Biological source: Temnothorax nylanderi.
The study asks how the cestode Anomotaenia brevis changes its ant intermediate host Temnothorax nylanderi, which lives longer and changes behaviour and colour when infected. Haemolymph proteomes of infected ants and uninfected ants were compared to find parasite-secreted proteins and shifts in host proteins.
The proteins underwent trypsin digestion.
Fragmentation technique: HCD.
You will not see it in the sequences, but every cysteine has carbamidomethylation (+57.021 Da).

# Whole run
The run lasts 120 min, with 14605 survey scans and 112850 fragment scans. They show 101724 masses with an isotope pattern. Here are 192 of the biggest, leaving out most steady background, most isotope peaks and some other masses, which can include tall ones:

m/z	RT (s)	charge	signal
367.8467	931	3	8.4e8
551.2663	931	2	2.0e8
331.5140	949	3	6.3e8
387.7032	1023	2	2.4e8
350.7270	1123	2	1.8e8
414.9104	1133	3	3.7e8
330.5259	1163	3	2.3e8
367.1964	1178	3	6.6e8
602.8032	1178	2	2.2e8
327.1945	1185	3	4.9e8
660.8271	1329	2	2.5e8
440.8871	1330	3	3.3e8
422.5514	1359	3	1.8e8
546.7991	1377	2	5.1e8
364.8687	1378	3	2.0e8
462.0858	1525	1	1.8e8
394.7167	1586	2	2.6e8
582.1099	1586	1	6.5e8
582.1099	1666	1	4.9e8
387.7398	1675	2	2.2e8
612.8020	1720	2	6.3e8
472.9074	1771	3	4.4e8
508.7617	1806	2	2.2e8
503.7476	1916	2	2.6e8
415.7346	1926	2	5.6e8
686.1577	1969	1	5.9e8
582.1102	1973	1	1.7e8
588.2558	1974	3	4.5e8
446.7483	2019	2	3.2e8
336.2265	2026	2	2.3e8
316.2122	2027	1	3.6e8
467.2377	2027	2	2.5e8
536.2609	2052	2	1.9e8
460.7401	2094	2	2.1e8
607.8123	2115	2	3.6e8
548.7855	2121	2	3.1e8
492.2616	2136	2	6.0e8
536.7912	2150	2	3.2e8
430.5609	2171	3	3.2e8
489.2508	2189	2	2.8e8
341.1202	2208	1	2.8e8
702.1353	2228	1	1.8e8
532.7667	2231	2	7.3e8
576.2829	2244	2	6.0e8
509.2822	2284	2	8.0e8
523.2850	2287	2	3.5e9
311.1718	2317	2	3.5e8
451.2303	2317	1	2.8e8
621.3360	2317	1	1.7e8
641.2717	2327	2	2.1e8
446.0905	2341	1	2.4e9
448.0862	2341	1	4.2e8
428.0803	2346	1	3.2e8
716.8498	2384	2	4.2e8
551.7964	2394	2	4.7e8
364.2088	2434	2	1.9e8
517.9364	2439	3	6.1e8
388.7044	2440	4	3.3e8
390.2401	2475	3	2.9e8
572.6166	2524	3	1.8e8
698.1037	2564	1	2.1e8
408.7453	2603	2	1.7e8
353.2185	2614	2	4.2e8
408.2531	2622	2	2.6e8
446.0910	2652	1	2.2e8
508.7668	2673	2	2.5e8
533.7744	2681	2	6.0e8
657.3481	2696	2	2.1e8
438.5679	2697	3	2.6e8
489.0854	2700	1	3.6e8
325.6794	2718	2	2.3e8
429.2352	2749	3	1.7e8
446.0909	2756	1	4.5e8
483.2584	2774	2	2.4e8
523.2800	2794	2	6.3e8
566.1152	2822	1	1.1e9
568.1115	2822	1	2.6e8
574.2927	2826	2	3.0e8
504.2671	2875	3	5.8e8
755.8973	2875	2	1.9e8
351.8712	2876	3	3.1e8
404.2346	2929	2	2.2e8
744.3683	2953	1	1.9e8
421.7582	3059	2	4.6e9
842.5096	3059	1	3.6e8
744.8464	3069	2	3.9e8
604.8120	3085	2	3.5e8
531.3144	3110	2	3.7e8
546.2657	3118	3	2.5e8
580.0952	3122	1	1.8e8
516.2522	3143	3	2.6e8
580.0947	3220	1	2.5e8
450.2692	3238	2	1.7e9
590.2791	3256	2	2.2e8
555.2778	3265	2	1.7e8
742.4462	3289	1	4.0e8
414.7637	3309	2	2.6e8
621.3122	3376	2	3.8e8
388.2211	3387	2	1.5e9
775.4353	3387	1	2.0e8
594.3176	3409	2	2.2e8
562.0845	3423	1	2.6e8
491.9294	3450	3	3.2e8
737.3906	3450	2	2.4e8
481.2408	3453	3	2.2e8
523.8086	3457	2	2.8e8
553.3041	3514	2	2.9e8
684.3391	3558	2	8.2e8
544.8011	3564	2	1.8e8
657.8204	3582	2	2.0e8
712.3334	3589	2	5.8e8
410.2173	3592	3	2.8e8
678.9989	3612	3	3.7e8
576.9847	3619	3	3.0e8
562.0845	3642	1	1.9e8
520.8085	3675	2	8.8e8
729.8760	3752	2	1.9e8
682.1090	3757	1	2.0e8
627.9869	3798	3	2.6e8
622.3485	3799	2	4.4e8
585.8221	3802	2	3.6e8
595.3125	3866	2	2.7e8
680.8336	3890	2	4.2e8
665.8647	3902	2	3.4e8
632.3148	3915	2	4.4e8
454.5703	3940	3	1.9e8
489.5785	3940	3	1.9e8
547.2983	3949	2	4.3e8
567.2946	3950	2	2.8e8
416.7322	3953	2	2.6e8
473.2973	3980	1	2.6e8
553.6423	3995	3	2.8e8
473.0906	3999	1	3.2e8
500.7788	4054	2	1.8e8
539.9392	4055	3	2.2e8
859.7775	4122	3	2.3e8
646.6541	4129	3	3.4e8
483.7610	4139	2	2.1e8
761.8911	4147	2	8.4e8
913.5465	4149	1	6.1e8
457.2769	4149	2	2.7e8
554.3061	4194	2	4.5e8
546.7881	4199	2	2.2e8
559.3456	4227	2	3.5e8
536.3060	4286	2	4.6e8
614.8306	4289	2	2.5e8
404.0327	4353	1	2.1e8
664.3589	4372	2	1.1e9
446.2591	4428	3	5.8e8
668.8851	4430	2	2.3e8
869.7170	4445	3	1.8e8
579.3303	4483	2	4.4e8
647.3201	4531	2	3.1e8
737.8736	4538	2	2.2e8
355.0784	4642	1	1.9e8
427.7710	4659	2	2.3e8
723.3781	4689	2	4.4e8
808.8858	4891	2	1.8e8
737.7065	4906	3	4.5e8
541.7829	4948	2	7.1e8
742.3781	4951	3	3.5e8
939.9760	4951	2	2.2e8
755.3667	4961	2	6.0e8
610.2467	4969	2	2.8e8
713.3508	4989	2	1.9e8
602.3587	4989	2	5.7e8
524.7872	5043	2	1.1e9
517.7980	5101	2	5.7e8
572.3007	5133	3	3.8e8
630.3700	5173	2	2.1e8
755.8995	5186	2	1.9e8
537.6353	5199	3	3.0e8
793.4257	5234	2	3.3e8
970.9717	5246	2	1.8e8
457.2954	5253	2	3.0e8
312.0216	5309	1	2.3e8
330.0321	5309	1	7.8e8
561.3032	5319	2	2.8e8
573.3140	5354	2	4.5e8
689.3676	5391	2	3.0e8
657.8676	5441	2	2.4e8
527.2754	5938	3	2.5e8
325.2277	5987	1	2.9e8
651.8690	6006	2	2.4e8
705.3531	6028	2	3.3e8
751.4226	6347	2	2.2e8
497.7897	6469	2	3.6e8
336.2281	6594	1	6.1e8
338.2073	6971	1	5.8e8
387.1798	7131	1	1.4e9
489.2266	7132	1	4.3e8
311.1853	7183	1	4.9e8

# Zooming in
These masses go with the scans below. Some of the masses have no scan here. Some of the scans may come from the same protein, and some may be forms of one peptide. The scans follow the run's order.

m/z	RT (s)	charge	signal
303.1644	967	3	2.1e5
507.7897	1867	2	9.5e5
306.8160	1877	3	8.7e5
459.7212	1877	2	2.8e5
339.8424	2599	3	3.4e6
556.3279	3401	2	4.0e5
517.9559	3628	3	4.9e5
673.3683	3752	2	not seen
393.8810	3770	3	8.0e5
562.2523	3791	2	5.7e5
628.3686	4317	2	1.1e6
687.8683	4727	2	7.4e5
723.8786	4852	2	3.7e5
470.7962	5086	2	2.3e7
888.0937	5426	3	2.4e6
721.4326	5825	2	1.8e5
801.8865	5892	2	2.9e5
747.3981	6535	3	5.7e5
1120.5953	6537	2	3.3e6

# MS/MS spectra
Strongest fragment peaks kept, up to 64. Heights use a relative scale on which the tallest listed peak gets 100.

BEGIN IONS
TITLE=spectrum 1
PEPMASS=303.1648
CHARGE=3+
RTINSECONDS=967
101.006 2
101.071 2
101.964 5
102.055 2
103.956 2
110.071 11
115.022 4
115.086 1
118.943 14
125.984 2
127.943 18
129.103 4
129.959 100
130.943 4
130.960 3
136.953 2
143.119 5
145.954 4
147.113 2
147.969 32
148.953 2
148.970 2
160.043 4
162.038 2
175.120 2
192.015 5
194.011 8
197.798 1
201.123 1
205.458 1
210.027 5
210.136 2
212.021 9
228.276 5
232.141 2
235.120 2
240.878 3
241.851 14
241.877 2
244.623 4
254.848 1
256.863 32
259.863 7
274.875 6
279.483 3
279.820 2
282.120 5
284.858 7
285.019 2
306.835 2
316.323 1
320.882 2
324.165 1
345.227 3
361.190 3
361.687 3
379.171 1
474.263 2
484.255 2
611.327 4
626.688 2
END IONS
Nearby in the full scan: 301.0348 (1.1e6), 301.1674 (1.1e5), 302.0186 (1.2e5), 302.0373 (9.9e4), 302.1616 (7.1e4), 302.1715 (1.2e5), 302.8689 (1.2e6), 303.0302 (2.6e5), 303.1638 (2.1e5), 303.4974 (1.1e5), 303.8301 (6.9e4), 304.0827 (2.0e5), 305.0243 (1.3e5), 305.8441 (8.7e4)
Best hit: APQHELGR
Confidence: 65%
From: Acyl-CoA synthetase short-chain family member 3, mitochondrial (LOC112460495, A0A6J1QF46, Temnothorax curvispinosus), if the peptide is right
Peak labels:
mz,ion
101.07,imm Q
102.06,imm E
110.07,imm H
175.12,y1
232.14,y2
279.48,y7^3
345.23,y3
361.19,y6-H2O^2
361.69,y6-NH3^2
474.26,y4
611.33,y5

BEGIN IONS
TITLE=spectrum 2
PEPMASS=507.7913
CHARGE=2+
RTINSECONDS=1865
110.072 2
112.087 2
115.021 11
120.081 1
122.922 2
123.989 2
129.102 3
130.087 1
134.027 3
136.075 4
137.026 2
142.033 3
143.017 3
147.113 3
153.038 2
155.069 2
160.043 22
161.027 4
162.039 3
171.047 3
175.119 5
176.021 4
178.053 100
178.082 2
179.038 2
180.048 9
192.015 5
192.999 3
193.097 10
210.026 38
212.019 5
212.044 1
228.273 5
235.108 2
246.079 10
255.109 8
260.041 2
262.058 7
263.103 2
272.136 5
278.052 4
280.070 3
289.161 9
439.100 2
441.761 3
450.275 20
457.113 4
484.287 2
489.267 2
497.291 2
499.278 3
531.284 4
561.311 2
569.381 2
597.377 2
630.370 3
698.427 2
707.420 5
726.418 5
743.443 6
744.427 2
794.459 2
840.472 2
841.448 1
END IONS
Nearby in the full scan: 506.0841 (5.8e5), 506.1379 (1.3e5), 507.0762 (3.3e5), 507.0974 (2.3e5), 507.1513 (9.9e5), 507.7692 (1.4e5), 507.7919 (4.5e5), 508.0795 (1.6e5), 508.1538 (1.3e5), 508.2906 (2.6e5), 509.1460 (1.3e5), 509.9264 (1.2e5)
Best hit: DRIVIENR
Confidence: 99%
From: Galactose-1-phosphate uridylyltransferase (LOC112460396, A0A6J1QER0, Temnothorax curvispinosus)
Peak labels:
mz,ion
112.09,imm R-NH3
175.12,y1
255.11,b2-NH3
272.14,b2
289.16,y2
441.76,y7-NH3^2
450.28,y7^2
484.29,b4
499.28,parent-NH3^2
531.28,y4
569.38,a5
597.38,b5
726.42,b6
743.44,y6
840.47,b7

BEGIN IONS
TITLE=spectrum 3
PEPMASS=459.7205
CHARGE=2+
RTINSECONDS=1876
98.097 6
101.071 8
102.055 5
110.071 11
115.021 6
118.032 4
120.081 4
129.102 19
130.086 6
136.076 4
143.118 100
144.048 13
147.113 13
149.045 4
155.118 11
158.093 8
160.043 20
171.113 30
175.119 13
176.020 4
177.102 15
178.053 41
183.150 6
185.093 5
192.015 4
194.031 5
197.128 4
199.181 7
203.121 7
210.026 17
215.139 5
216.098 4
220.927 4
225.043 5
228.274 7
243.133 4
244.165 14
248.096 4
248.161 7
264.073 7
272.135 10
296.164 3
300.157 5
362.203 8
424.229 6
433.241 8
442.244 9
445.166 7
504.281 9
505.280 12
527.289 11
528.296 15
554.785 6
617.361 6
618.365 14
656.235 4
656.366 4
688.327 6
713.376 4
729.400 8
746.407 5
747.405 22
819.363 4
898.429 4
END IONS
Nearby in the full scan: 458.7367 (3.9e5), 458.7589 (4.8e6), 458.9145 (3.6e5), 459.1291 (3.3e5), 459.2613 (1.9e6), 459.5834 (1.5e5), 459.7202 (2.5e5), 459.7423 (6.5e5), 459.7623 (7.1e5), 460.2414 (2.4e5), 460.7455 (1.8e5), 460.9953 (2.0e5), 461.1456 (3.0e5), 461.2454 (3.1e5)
Best hit: VMCFHPK
Confidence: 90%
From: Galactose-1-phosphate uridylyltransferase (LOC112460396, A0A6J1QER0, Temnothorax curvispinosus)
Peak labels:
mz,ion
110.07,imm H
120.08,imm F
129.10,y1-H2O
130.09,y1-NH3
147.11,y1
203.12,a2
244.17,y2
528.30,y4
688.33,y5
819.36,y6

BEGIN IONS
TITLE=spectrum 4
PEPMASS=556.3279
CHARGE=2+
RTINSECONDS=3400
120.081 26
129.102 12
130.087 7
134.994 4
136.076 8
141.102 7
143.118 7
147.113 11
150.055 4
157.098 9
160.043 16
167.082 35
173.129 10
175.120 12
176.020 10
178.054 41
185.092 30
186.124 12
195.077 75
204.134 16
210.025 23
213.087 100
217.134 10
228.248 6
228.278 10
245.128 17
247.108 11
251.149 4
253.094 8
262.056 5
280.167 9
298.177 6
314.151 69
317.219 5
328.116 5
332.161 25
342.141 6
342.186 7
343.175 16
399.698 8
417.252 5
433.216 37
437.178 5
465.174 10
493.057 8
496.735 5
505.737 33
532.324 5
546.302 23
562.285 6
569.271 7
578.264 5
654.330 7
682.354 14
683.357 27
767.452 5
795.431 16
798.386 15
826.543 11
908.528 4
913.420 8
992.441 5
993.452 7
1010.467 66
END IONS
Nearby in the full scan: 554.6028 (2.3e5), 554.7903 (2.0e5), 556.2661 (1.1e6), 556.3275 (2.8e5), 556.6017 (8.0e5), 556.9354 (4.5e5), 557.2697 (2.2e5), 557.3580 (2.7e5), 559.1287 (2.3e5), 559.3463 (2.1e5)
Best hit: RADPEILLGK
Confidence: 90%
From: Acyl-CoA synthetase short-chain family member 3, mitochondrial (LOC112460495, A0A6J1QF46, Temnothorax curvispinosus)
Peak labels:
mz,ion
129.10,y1-H2O
130.09,y1-NH3
147.11,y1
186.12,y2-H2O
204.13,y2
317.22,y3
343.18,b3
569.27,b5
682.35,b6
795.43,b7
908.53,b8

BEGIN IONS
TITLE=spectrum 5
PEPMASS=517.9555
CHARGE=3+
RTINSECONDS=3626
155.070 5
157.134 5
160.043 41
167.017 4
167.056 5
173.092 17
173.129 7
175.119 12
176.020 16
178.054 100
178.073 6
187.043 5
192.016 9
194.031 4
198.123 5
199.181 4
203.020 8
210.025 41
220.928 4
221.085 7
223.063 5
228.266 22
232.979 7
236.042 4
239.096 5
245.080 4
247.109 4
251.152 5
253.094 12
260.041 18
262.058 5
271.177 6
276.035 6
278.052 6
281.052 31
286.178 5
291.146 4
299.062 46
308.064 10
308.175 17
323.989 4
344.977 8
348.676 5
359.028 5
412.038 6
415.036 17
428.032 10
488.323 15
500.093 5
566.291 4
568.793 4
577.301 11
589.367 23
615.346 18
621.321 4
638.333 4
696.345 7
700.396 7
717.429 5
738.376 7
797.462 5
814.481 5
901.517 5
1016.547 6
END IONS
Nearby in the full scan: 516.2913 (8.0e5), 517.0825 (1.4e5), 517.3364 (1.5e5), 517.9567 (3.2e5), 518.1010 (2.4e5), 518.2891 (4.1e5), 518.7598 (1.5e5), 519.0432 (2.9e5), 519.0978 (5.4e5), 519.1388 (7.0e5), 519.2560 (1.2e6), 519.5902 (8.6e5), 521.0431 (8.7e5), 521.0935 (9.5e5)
Best hit: TALIHDSPQTSLIR
Confidence: 99%
From: Acyl-CoA synthetase short-chain family member 3, mitochondrial (LOC112460495, A0A6J1QF46, Temnothorax curvispinosus)
Peak labels:
mz,ion
173.09,b2
175.12,y1
271.18,y2-NH3
286.18,b3
488.32,y4
568.79,y10-NH3^2
577.30,y10^2
589.37,y5
700.40,y6-NH3
717.43,y6
738.38,b7
797.46,y7-NH3
814.48,y7
901.52,y8
1016.55,y9

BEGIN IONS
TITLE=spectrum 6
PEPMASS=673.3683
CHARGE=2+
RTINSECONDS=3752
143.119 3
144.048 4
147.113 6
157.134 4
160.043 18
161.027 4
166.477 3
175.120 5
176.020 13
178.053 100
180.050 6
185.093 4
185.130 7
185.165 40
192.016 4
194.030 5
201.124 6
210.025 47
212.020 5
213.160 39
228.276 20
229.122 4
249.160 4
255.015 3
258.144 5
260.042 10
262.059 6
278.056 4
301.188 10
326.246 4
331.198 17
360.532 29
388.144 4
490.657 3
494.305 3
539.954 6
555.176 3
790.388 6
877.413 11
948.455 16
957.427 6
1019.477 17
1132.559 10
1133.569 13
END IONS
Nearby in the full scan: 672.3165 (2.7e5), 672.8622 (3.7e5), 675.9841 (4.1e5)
Best hit: VIIAASCGLEPSK via the M+1 peak
Confidence: 99%
From: Acyl-CoA synthetase short-chain family member 3, mitochondrial (LOC112460495, A0A6J1QF46, Temnothorax curvispinosus)
Peak labels:
mz,ion
147.11,y1
185.17,a2
213.16,b2
326.25,b3
331.20,y3
790.39,y7
877.41,y8
948.46,y9
1019.48,y10
1132.56,y11
1133.57,y11 13C

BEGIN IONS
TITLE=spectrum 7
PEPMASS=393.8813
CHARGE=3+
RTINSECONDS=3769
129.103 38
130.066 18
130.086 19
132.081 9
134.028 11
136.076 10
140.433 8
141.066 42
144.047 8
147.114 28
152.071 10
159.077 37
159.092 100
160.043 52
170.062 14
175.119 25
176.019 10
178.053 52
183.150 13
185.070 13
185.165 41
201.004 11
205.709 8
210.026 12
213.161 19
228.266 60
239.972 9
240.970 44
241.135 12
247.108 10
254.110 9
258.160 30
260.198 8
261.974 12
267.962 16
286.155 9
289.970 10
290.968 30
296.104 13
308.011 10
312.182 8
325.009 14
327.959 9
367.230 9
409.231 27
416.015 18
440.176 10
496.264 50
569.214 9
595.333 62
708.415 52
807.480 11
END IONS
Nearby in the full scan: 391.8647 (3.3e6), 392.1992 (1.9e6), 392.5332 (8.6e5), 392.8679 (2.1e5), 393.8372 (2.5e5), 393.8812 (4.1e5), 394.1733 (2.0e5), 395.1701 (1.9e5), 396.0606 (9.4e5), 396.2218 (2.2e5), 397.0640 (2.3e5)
Best hit: GEWVLVSPHR
Confidence: 99%
From: Galactose-1-phosphate uridylyltransferase (LOC112460396, A0A6J1QER0, Temnothorax curvispinosus)
Peak labels:
mz,ion
159.08,a2
159.09,imm W
175.12,y1
312.18,y2
409.23,y3
496.26,y4
595.33,y5
708.42,y6
807.48,y7

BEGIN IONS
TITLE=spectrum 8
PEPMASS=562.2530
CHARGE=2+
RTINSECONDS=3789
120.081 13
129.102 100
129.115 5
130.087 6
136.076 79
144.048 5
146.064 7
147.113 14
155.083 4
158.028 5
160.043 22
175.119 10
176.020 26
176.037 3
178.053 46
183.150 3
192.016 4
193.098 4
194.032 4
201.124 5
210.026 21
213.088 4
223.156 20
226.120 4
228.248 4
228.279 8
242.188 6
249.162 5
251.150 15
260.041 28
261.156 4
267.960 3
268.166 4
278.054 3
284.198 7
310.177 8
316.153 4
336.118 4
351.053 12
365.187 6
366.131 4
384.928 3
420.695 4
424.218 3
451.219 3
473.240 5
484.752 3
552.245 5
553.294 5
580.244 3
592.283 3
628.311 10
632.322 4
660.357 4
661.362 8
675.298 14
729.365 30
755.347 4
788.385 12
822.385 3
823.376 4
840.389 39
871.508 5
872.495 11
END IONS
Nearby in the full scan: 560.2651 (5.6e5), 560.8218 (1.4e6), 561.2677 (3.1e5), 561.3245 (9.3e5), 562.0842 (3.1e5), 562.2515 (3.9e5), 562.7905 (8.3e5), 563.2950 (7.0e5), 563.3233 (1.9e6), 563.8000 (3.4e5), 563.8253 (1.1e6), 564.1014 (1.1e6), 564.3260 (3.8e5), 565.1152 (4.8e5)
Best hit: DGYLSDYYK
Confidence: 99%
From: Galactose-1-phosphate uridylyltransferase (LOC112460396, A0A6J1QER0, Temnothorax curvispinosus)
Peak labels:
mz,ion
129.10,y1-H2O
130.09,y1-NH3
136.08,imm Y
147.11,y1
310.18,y2
336.12,b3
473.24,y3
675.30,y5
788.39,y6

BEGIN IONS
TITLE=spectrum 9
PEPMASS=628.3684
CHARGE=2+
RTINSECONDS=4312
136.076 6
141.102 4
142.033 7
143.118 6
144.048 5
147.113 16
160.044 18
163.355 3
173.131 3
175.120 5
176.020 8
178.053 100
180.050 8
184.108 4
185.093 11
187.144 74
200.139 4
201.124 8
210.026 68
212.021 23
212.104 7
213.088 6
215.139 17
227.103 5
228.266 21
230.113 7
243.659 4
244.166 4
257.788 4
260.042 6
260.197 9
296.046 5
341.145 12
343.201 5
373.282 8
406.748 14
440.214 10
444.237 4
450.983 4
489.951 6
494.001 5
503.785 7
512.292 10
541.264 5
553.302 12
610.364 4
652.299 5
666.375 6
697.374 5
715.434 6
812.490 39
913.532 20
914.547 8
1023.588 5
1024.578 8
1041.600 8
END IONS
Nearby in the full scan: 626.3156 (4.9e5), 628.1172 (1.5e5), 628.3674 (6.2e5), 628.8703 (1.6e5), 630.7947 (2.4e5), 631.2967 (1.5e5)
Best hit: TLQTPENVLIK
Confidence: 99%
From: Farnesol dehydrogenase-like (LOC112465571, A0A6J1R7Y3, Temnothorax curvispinosus)
Peak labels:
mz,ion
147.11,y1
187.14,a2
215.14,b2
260.20,y2
341.15,internal-PEN
343.20,b3
373.28,y3
406.75,y7^2
440.21,internal-PENV
512.29,y9-H2O^2
553.30,internal-PENVL
715.43,y6
812.49,y7
913.53,y8
1023.59,y9-H2O
1024.58,y9-NH3
1041.60,y9

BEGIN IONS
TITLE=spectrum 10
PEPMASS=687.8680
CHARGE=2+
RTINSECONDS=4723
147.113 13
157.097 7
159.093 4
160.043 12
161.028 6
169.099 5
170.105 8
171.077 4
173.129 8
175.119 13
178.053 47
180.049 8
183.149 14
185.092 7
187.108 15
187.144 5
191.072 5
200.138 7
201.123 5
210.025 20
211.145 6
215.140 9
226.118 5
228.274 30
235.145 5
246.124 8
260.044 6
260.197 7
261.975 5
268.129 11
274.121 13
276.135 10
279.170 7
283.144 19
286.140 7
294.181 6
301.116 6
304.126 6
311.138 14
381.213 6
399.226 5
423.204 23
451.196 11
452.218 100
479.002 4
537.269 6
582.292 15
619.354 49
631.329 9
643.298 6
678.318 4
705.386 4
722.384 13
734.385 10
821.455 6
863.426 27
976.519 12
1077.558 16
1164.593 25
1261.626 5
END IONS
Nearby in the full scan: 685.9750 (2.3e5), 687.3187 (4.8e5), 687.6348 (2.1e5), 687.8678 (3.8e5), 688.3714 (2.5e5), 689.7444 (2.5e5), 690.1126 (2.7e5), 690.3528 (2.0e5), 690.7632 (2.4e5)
Best hit: IPSTIEDPTVFR
Confidence: 99%
From: Acyl-CoA synthetase short-chain family member 3, mitochondrial (LOC112460495, A0A6J1QF46, Temnothorax curvispinosus)
Peak labels:
mz,ion
175.12,y1
183.15,a2
211.15,b2
268.13,internal-PST-H2O
286.14,internal-PST
381.21,b4-H2O
399.23,b4
423.20,y7-H2O^2
619.35,y5
631.33,y11^2
643.30,internal-PSTIED
734.39,y6
863.43,y7
976.52,y8
1077.56,y9
1164.59,y10
1261.63,y11

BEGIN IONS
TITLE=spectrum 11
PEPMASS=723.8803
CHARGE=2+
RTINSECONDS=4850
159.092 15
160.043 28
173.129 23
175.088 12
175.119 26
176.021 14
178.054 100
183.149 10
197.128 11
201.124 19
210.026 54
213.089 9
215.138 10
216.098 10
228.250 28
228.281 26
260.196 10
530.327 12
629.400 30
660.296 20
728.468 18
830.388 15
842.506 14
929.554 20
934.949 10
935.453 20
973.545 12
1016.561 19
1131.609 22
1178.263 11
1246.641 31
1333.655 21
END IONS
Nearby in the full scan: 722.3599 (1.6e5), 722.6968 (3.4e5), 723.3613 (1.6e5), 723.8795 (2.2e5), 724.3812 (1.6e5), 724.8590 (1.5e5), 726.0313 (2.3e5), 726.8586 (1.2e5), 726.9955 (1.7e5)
Best hit: LSDDSSNVVELIR
Confidence: 99%
From: Integrin beta (LOC112465415, A0A6J1R140, Temnothorax curvispinosus)
Peak labels:
mz,ion
173.13,a2
175.12,y1
201.12,b2
530.33,y4
629.40,y5
728.47,y6
842.51,y7
929.55,y8
1016.56,y9
1131.61,y10
1246.64,y11
1333.66,y12

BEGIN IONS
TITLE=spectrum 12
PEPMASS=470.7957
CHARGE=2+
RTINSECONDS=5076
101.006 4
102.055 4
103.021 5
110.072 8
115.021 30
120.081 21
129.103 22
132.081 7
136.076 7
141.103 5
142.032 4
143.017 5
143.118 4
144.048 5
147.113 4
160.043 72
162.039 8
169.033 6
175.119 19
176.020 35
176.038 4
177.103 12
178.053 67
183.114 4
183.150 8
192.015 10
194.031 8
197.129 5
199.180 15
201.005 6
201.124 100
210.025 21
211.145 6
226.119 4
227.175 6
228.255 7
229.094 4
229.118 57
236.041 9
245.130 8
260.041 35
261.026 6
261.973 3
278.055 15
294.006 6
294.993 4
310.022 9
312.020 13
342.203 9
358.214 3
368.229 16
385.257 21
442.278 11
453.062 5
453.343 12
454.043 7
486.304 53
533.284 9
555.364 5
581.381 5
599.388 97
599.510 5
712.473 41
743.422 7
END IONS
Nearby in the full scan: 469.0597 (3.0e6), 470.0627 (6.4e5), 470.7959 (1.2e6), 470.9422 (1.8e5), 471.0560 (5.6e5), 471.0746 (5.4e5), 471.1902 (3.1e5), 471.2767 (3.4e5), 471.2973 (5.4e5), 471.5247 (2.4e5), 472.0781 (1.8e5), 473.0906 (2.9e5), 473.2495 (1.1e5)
Best hit: DLIITPIR
Confidence: 80%
From: Farnesol dehydrogenase-like (LOC112465571, A0A6J1R7Y3, Temnothorax curvispinosus), if the peptide is right
Peak labels:
mz,ion
175.12,y1
183.15,internal-PI-CO
199.18,internal-LI-CO
201.12,a2
211.15,internal-PI
227.18,internal-LI
229.12,b2
342.20,b3
368.23,y3-NH3
385.26,y3
486.30,y4
581.38,y5-H2O
599.39,y5
712.47,y6

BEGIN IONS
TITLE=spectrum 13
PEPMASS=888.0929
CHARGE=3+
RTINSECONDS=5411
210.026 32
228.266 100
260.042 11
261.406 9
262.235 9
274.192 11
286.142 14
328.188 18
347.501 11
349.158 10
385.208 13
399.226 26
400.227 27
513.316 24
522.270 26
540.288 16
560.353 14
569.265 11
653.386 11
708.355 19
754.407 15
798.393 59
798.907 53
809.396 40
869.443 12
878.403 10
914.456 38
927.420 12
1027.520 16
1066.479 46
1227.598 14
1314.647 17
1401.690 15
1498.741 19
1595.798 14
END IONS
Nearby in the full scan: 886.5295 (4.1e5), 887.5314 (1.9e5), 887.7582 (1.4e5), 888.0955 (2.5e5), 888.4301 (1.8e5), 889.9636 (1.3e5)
Best hit: not identified

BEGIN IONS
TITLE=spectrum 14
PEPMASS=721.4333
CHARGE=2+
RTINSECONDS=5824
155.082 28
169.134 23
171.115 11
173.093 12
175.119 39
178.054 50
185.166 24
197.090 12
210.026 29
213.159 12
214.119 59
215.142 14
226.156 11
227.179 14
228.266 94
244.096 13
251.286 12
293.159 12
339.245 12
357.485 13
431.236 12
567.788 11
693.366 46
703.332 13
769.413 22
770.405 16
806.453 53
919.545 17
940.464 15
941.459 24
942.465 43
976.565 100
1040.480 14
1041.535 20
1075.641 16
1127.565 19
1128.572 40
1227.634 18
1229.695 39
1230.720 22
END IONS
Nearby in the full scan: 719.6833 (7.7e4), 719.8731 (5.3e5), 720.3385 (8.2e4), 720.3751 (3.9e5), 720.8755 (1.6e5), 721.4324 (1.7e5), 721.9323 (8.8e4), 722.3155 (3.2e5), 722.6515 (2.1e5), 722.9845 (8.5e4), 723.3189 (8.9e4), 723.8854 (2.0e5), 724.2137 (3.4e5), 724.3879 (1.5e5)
Best hit: LVGPVGLLYVQQR
Confidence: 99%
From: Protein N-terminal asparagine amidohydrolase (LOC112452562, A0A6J1PGC7, Temnothorax curvispinosus)
Peak labels:
mz,ion
175.12,y1
185.17,a2
213.16,b2
431.24,y3
693.37,y5
806.45,y6
919.55,y7
976.57,y8
1075.64,y9
1229.70,y11

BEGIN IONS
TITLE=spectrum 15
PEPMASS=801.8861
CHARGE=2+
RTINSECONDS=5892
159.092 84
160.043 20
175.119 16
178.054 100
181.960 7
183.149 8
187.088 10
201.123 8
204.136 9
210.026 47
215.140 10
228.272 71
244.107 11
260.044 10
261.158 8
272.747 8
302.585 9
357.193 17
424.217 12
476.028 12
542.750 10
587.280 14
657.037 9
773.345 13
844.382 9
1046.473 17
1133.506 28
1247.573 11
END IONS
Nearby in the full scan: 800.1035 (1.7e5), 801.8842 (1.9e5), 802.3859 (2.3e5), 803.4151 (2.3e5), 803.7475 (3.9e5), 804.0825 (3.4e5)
Best hit: LGWLSAMAGEYYNK
Confidence: 99%
From: Phosphate-regulating neutral endopeptidase-like (LOC112462454, A0A6J1QSS5, Temnothorax curvispinosus)
Peak labels:
mz,ion
159.09,imm W
261.16,y2
357.19,b3
424.22,y3
587.28,y4
773.35,y6
844.38,y7
1046.47,y9
1133.51,y10

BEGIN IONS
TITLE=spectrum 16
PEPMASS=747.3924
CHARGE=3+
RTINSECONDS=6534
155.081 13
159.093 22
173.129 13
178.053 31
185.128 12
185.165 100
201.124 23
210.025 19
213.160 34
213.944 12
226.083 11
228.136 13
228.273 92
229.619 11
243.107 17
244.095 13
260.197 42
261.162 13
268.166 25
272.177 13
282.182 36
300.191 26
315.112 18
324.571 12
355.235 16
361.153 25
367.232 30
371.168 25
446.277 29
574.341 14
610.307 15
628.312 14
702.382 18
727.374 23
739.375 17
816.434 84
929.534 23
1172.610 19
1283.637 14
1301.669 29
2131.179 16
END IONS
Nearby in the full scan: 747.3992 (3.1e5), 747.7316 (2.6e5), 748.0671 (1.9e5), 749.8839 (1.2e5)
Best hit: VISICPGLVENEINQQWLK
Confidence: 90%
From: Farnesol dehydrogenase-like (LOC112465571, A0A6J1R7Y3, Temnothorax curvispinosus)
Peak labels:
mz,ion
155.08,internal-PG
159.09,imm W
173.13,internal-IS-CO
185.17,a2
201.12,internal-IS
213.16,b2
226.08,internal-EN-H2O
228.14,internal-IN
243.11,internal-NQ
244.10,internal-EN
260.20,y2
268.17,internal-PGL
282.18,b3-H2O
300.19,b3
315.11,internal-CPG
361.15,internal-SIC
367.23,internal-PGLV
371.17,internal-NQQ
446.28,y3
574.34,y4
702.38,y5
727.37,b7
816.43,y6
929.53,y7
1172.61,y9
1283.64,y10-H2O
1301.67,y10

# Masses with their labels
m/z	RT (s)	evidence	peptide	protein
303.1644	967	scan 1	APQHELGR (uncertain)	Acyl-CoA synthetase short-chain family member 3, mitochondrial (A0A6J1QF46), if the peptide is right
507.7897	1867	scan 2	DRIVIENR	Galactose-1-phosphate uridylyltransferase (A0A6J1QER0)
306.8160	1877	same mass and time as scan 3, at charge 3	VMCFHPK	Galactose-1-phosphate uridylyltransferase (A0A6J1QER0)
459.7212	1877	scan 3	VMCFHPK	Galactose-1-phosphate uridylyltransferase (A0A6J1QER0)
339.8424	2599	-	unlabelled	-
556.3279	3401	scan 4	RADPEILLGK	Acyl-CoA synthetase short-chain family member 3, mitochondrial (A0A6J1QF46)
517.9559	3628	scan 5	TALIHDSPQTSLIR	Acyl-CoA synthetase short-chain family member 3, mitochondrial (A0A6J1QF46)
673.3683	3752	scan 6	VIIAASCGLEPSK via the M+1 peak	Acyl-CoA synthetase short-chain family member 3, mitochondrial (A0A6J1QF46)
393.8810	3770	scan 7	GEWVLVSPHR	Galactose-1-phosphate uridylyltransferase (A0A6J1QER0)
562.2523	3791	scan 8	DGYLSDYYK	Galactose-1-phosphate uridylyltransferase (A0A6J1QER0)
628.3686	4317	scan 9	TLQTPENVLIK	Farnesol dehydrogenase-like (A0A6J1R7Y3)
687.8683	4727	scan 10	IPSTIEDPTVFR	Acyl-CoA synthetase short-chain family member 3, mitochondrial (A0A6J1QF46)
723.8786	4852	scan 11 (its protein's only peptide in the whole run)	LSDDSSNVVELIR	Integrin beta (A0A6J1R140) (rests on one peptide)
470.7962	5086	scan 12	DLIITPIR (uncertain)	Farnesol dehydrogenase-like (A0A6J1R7Y3), if the peptide is right
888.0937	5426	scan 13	unlabelled	-
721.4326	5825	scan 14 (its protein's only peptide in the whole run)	LVGPVGLLYVQQR	Protein N-terminal asparagine amidohydrolase (A0A6J1PGC7) (rests on one peptide)
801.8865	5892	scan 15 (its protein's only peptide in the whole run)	LGWLSAMAGEYYNK	Phosphate-regulating neutral endopeptidase-like (A0A6J1QSS5) (rests on one peptide)
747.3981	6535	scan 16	VISICPGLVENEINQQWLK	Farnesol dehydrogenase-like (A0A6J1R7Y3)
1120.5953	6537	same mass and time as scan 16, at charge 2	VISICPGLVENEINQQWLK	Farnesol dehydrogenase-like (A0A6J1R7Y3)

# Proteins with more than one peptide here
- Scans 2, 3, 7 and 8: 4 peptides of Galactose-1-phosphate uridylyltransferase (LOC112460396, A0A6J1QER0, Temnothorax curvispinosus). These scans cover residues 47-56, 136-142, 211-219 and 238-245 of its 391 residues.
- Scans 4, 5, 6 and 10: 4 peptides of Acyl-CoA synthetase short-chain family member 3, mitochondrial (LOC112460495, A0A6J1QF46, Temnothorax curvispinosus). These scans cover residues 119-132, 208-220, 391-400 and 655-666 of its 685 residues. Scan 1 may belong here too.
- Scans 9 and 16: 2 peptides of Farnesol dehydrogenase-like (LOC112465571, A0A6J1R7Y3, Temnothorax curvispinosus). These scans cover residues 190-208 and 227-237 of its 248 residues. Scan 12 may belong here too.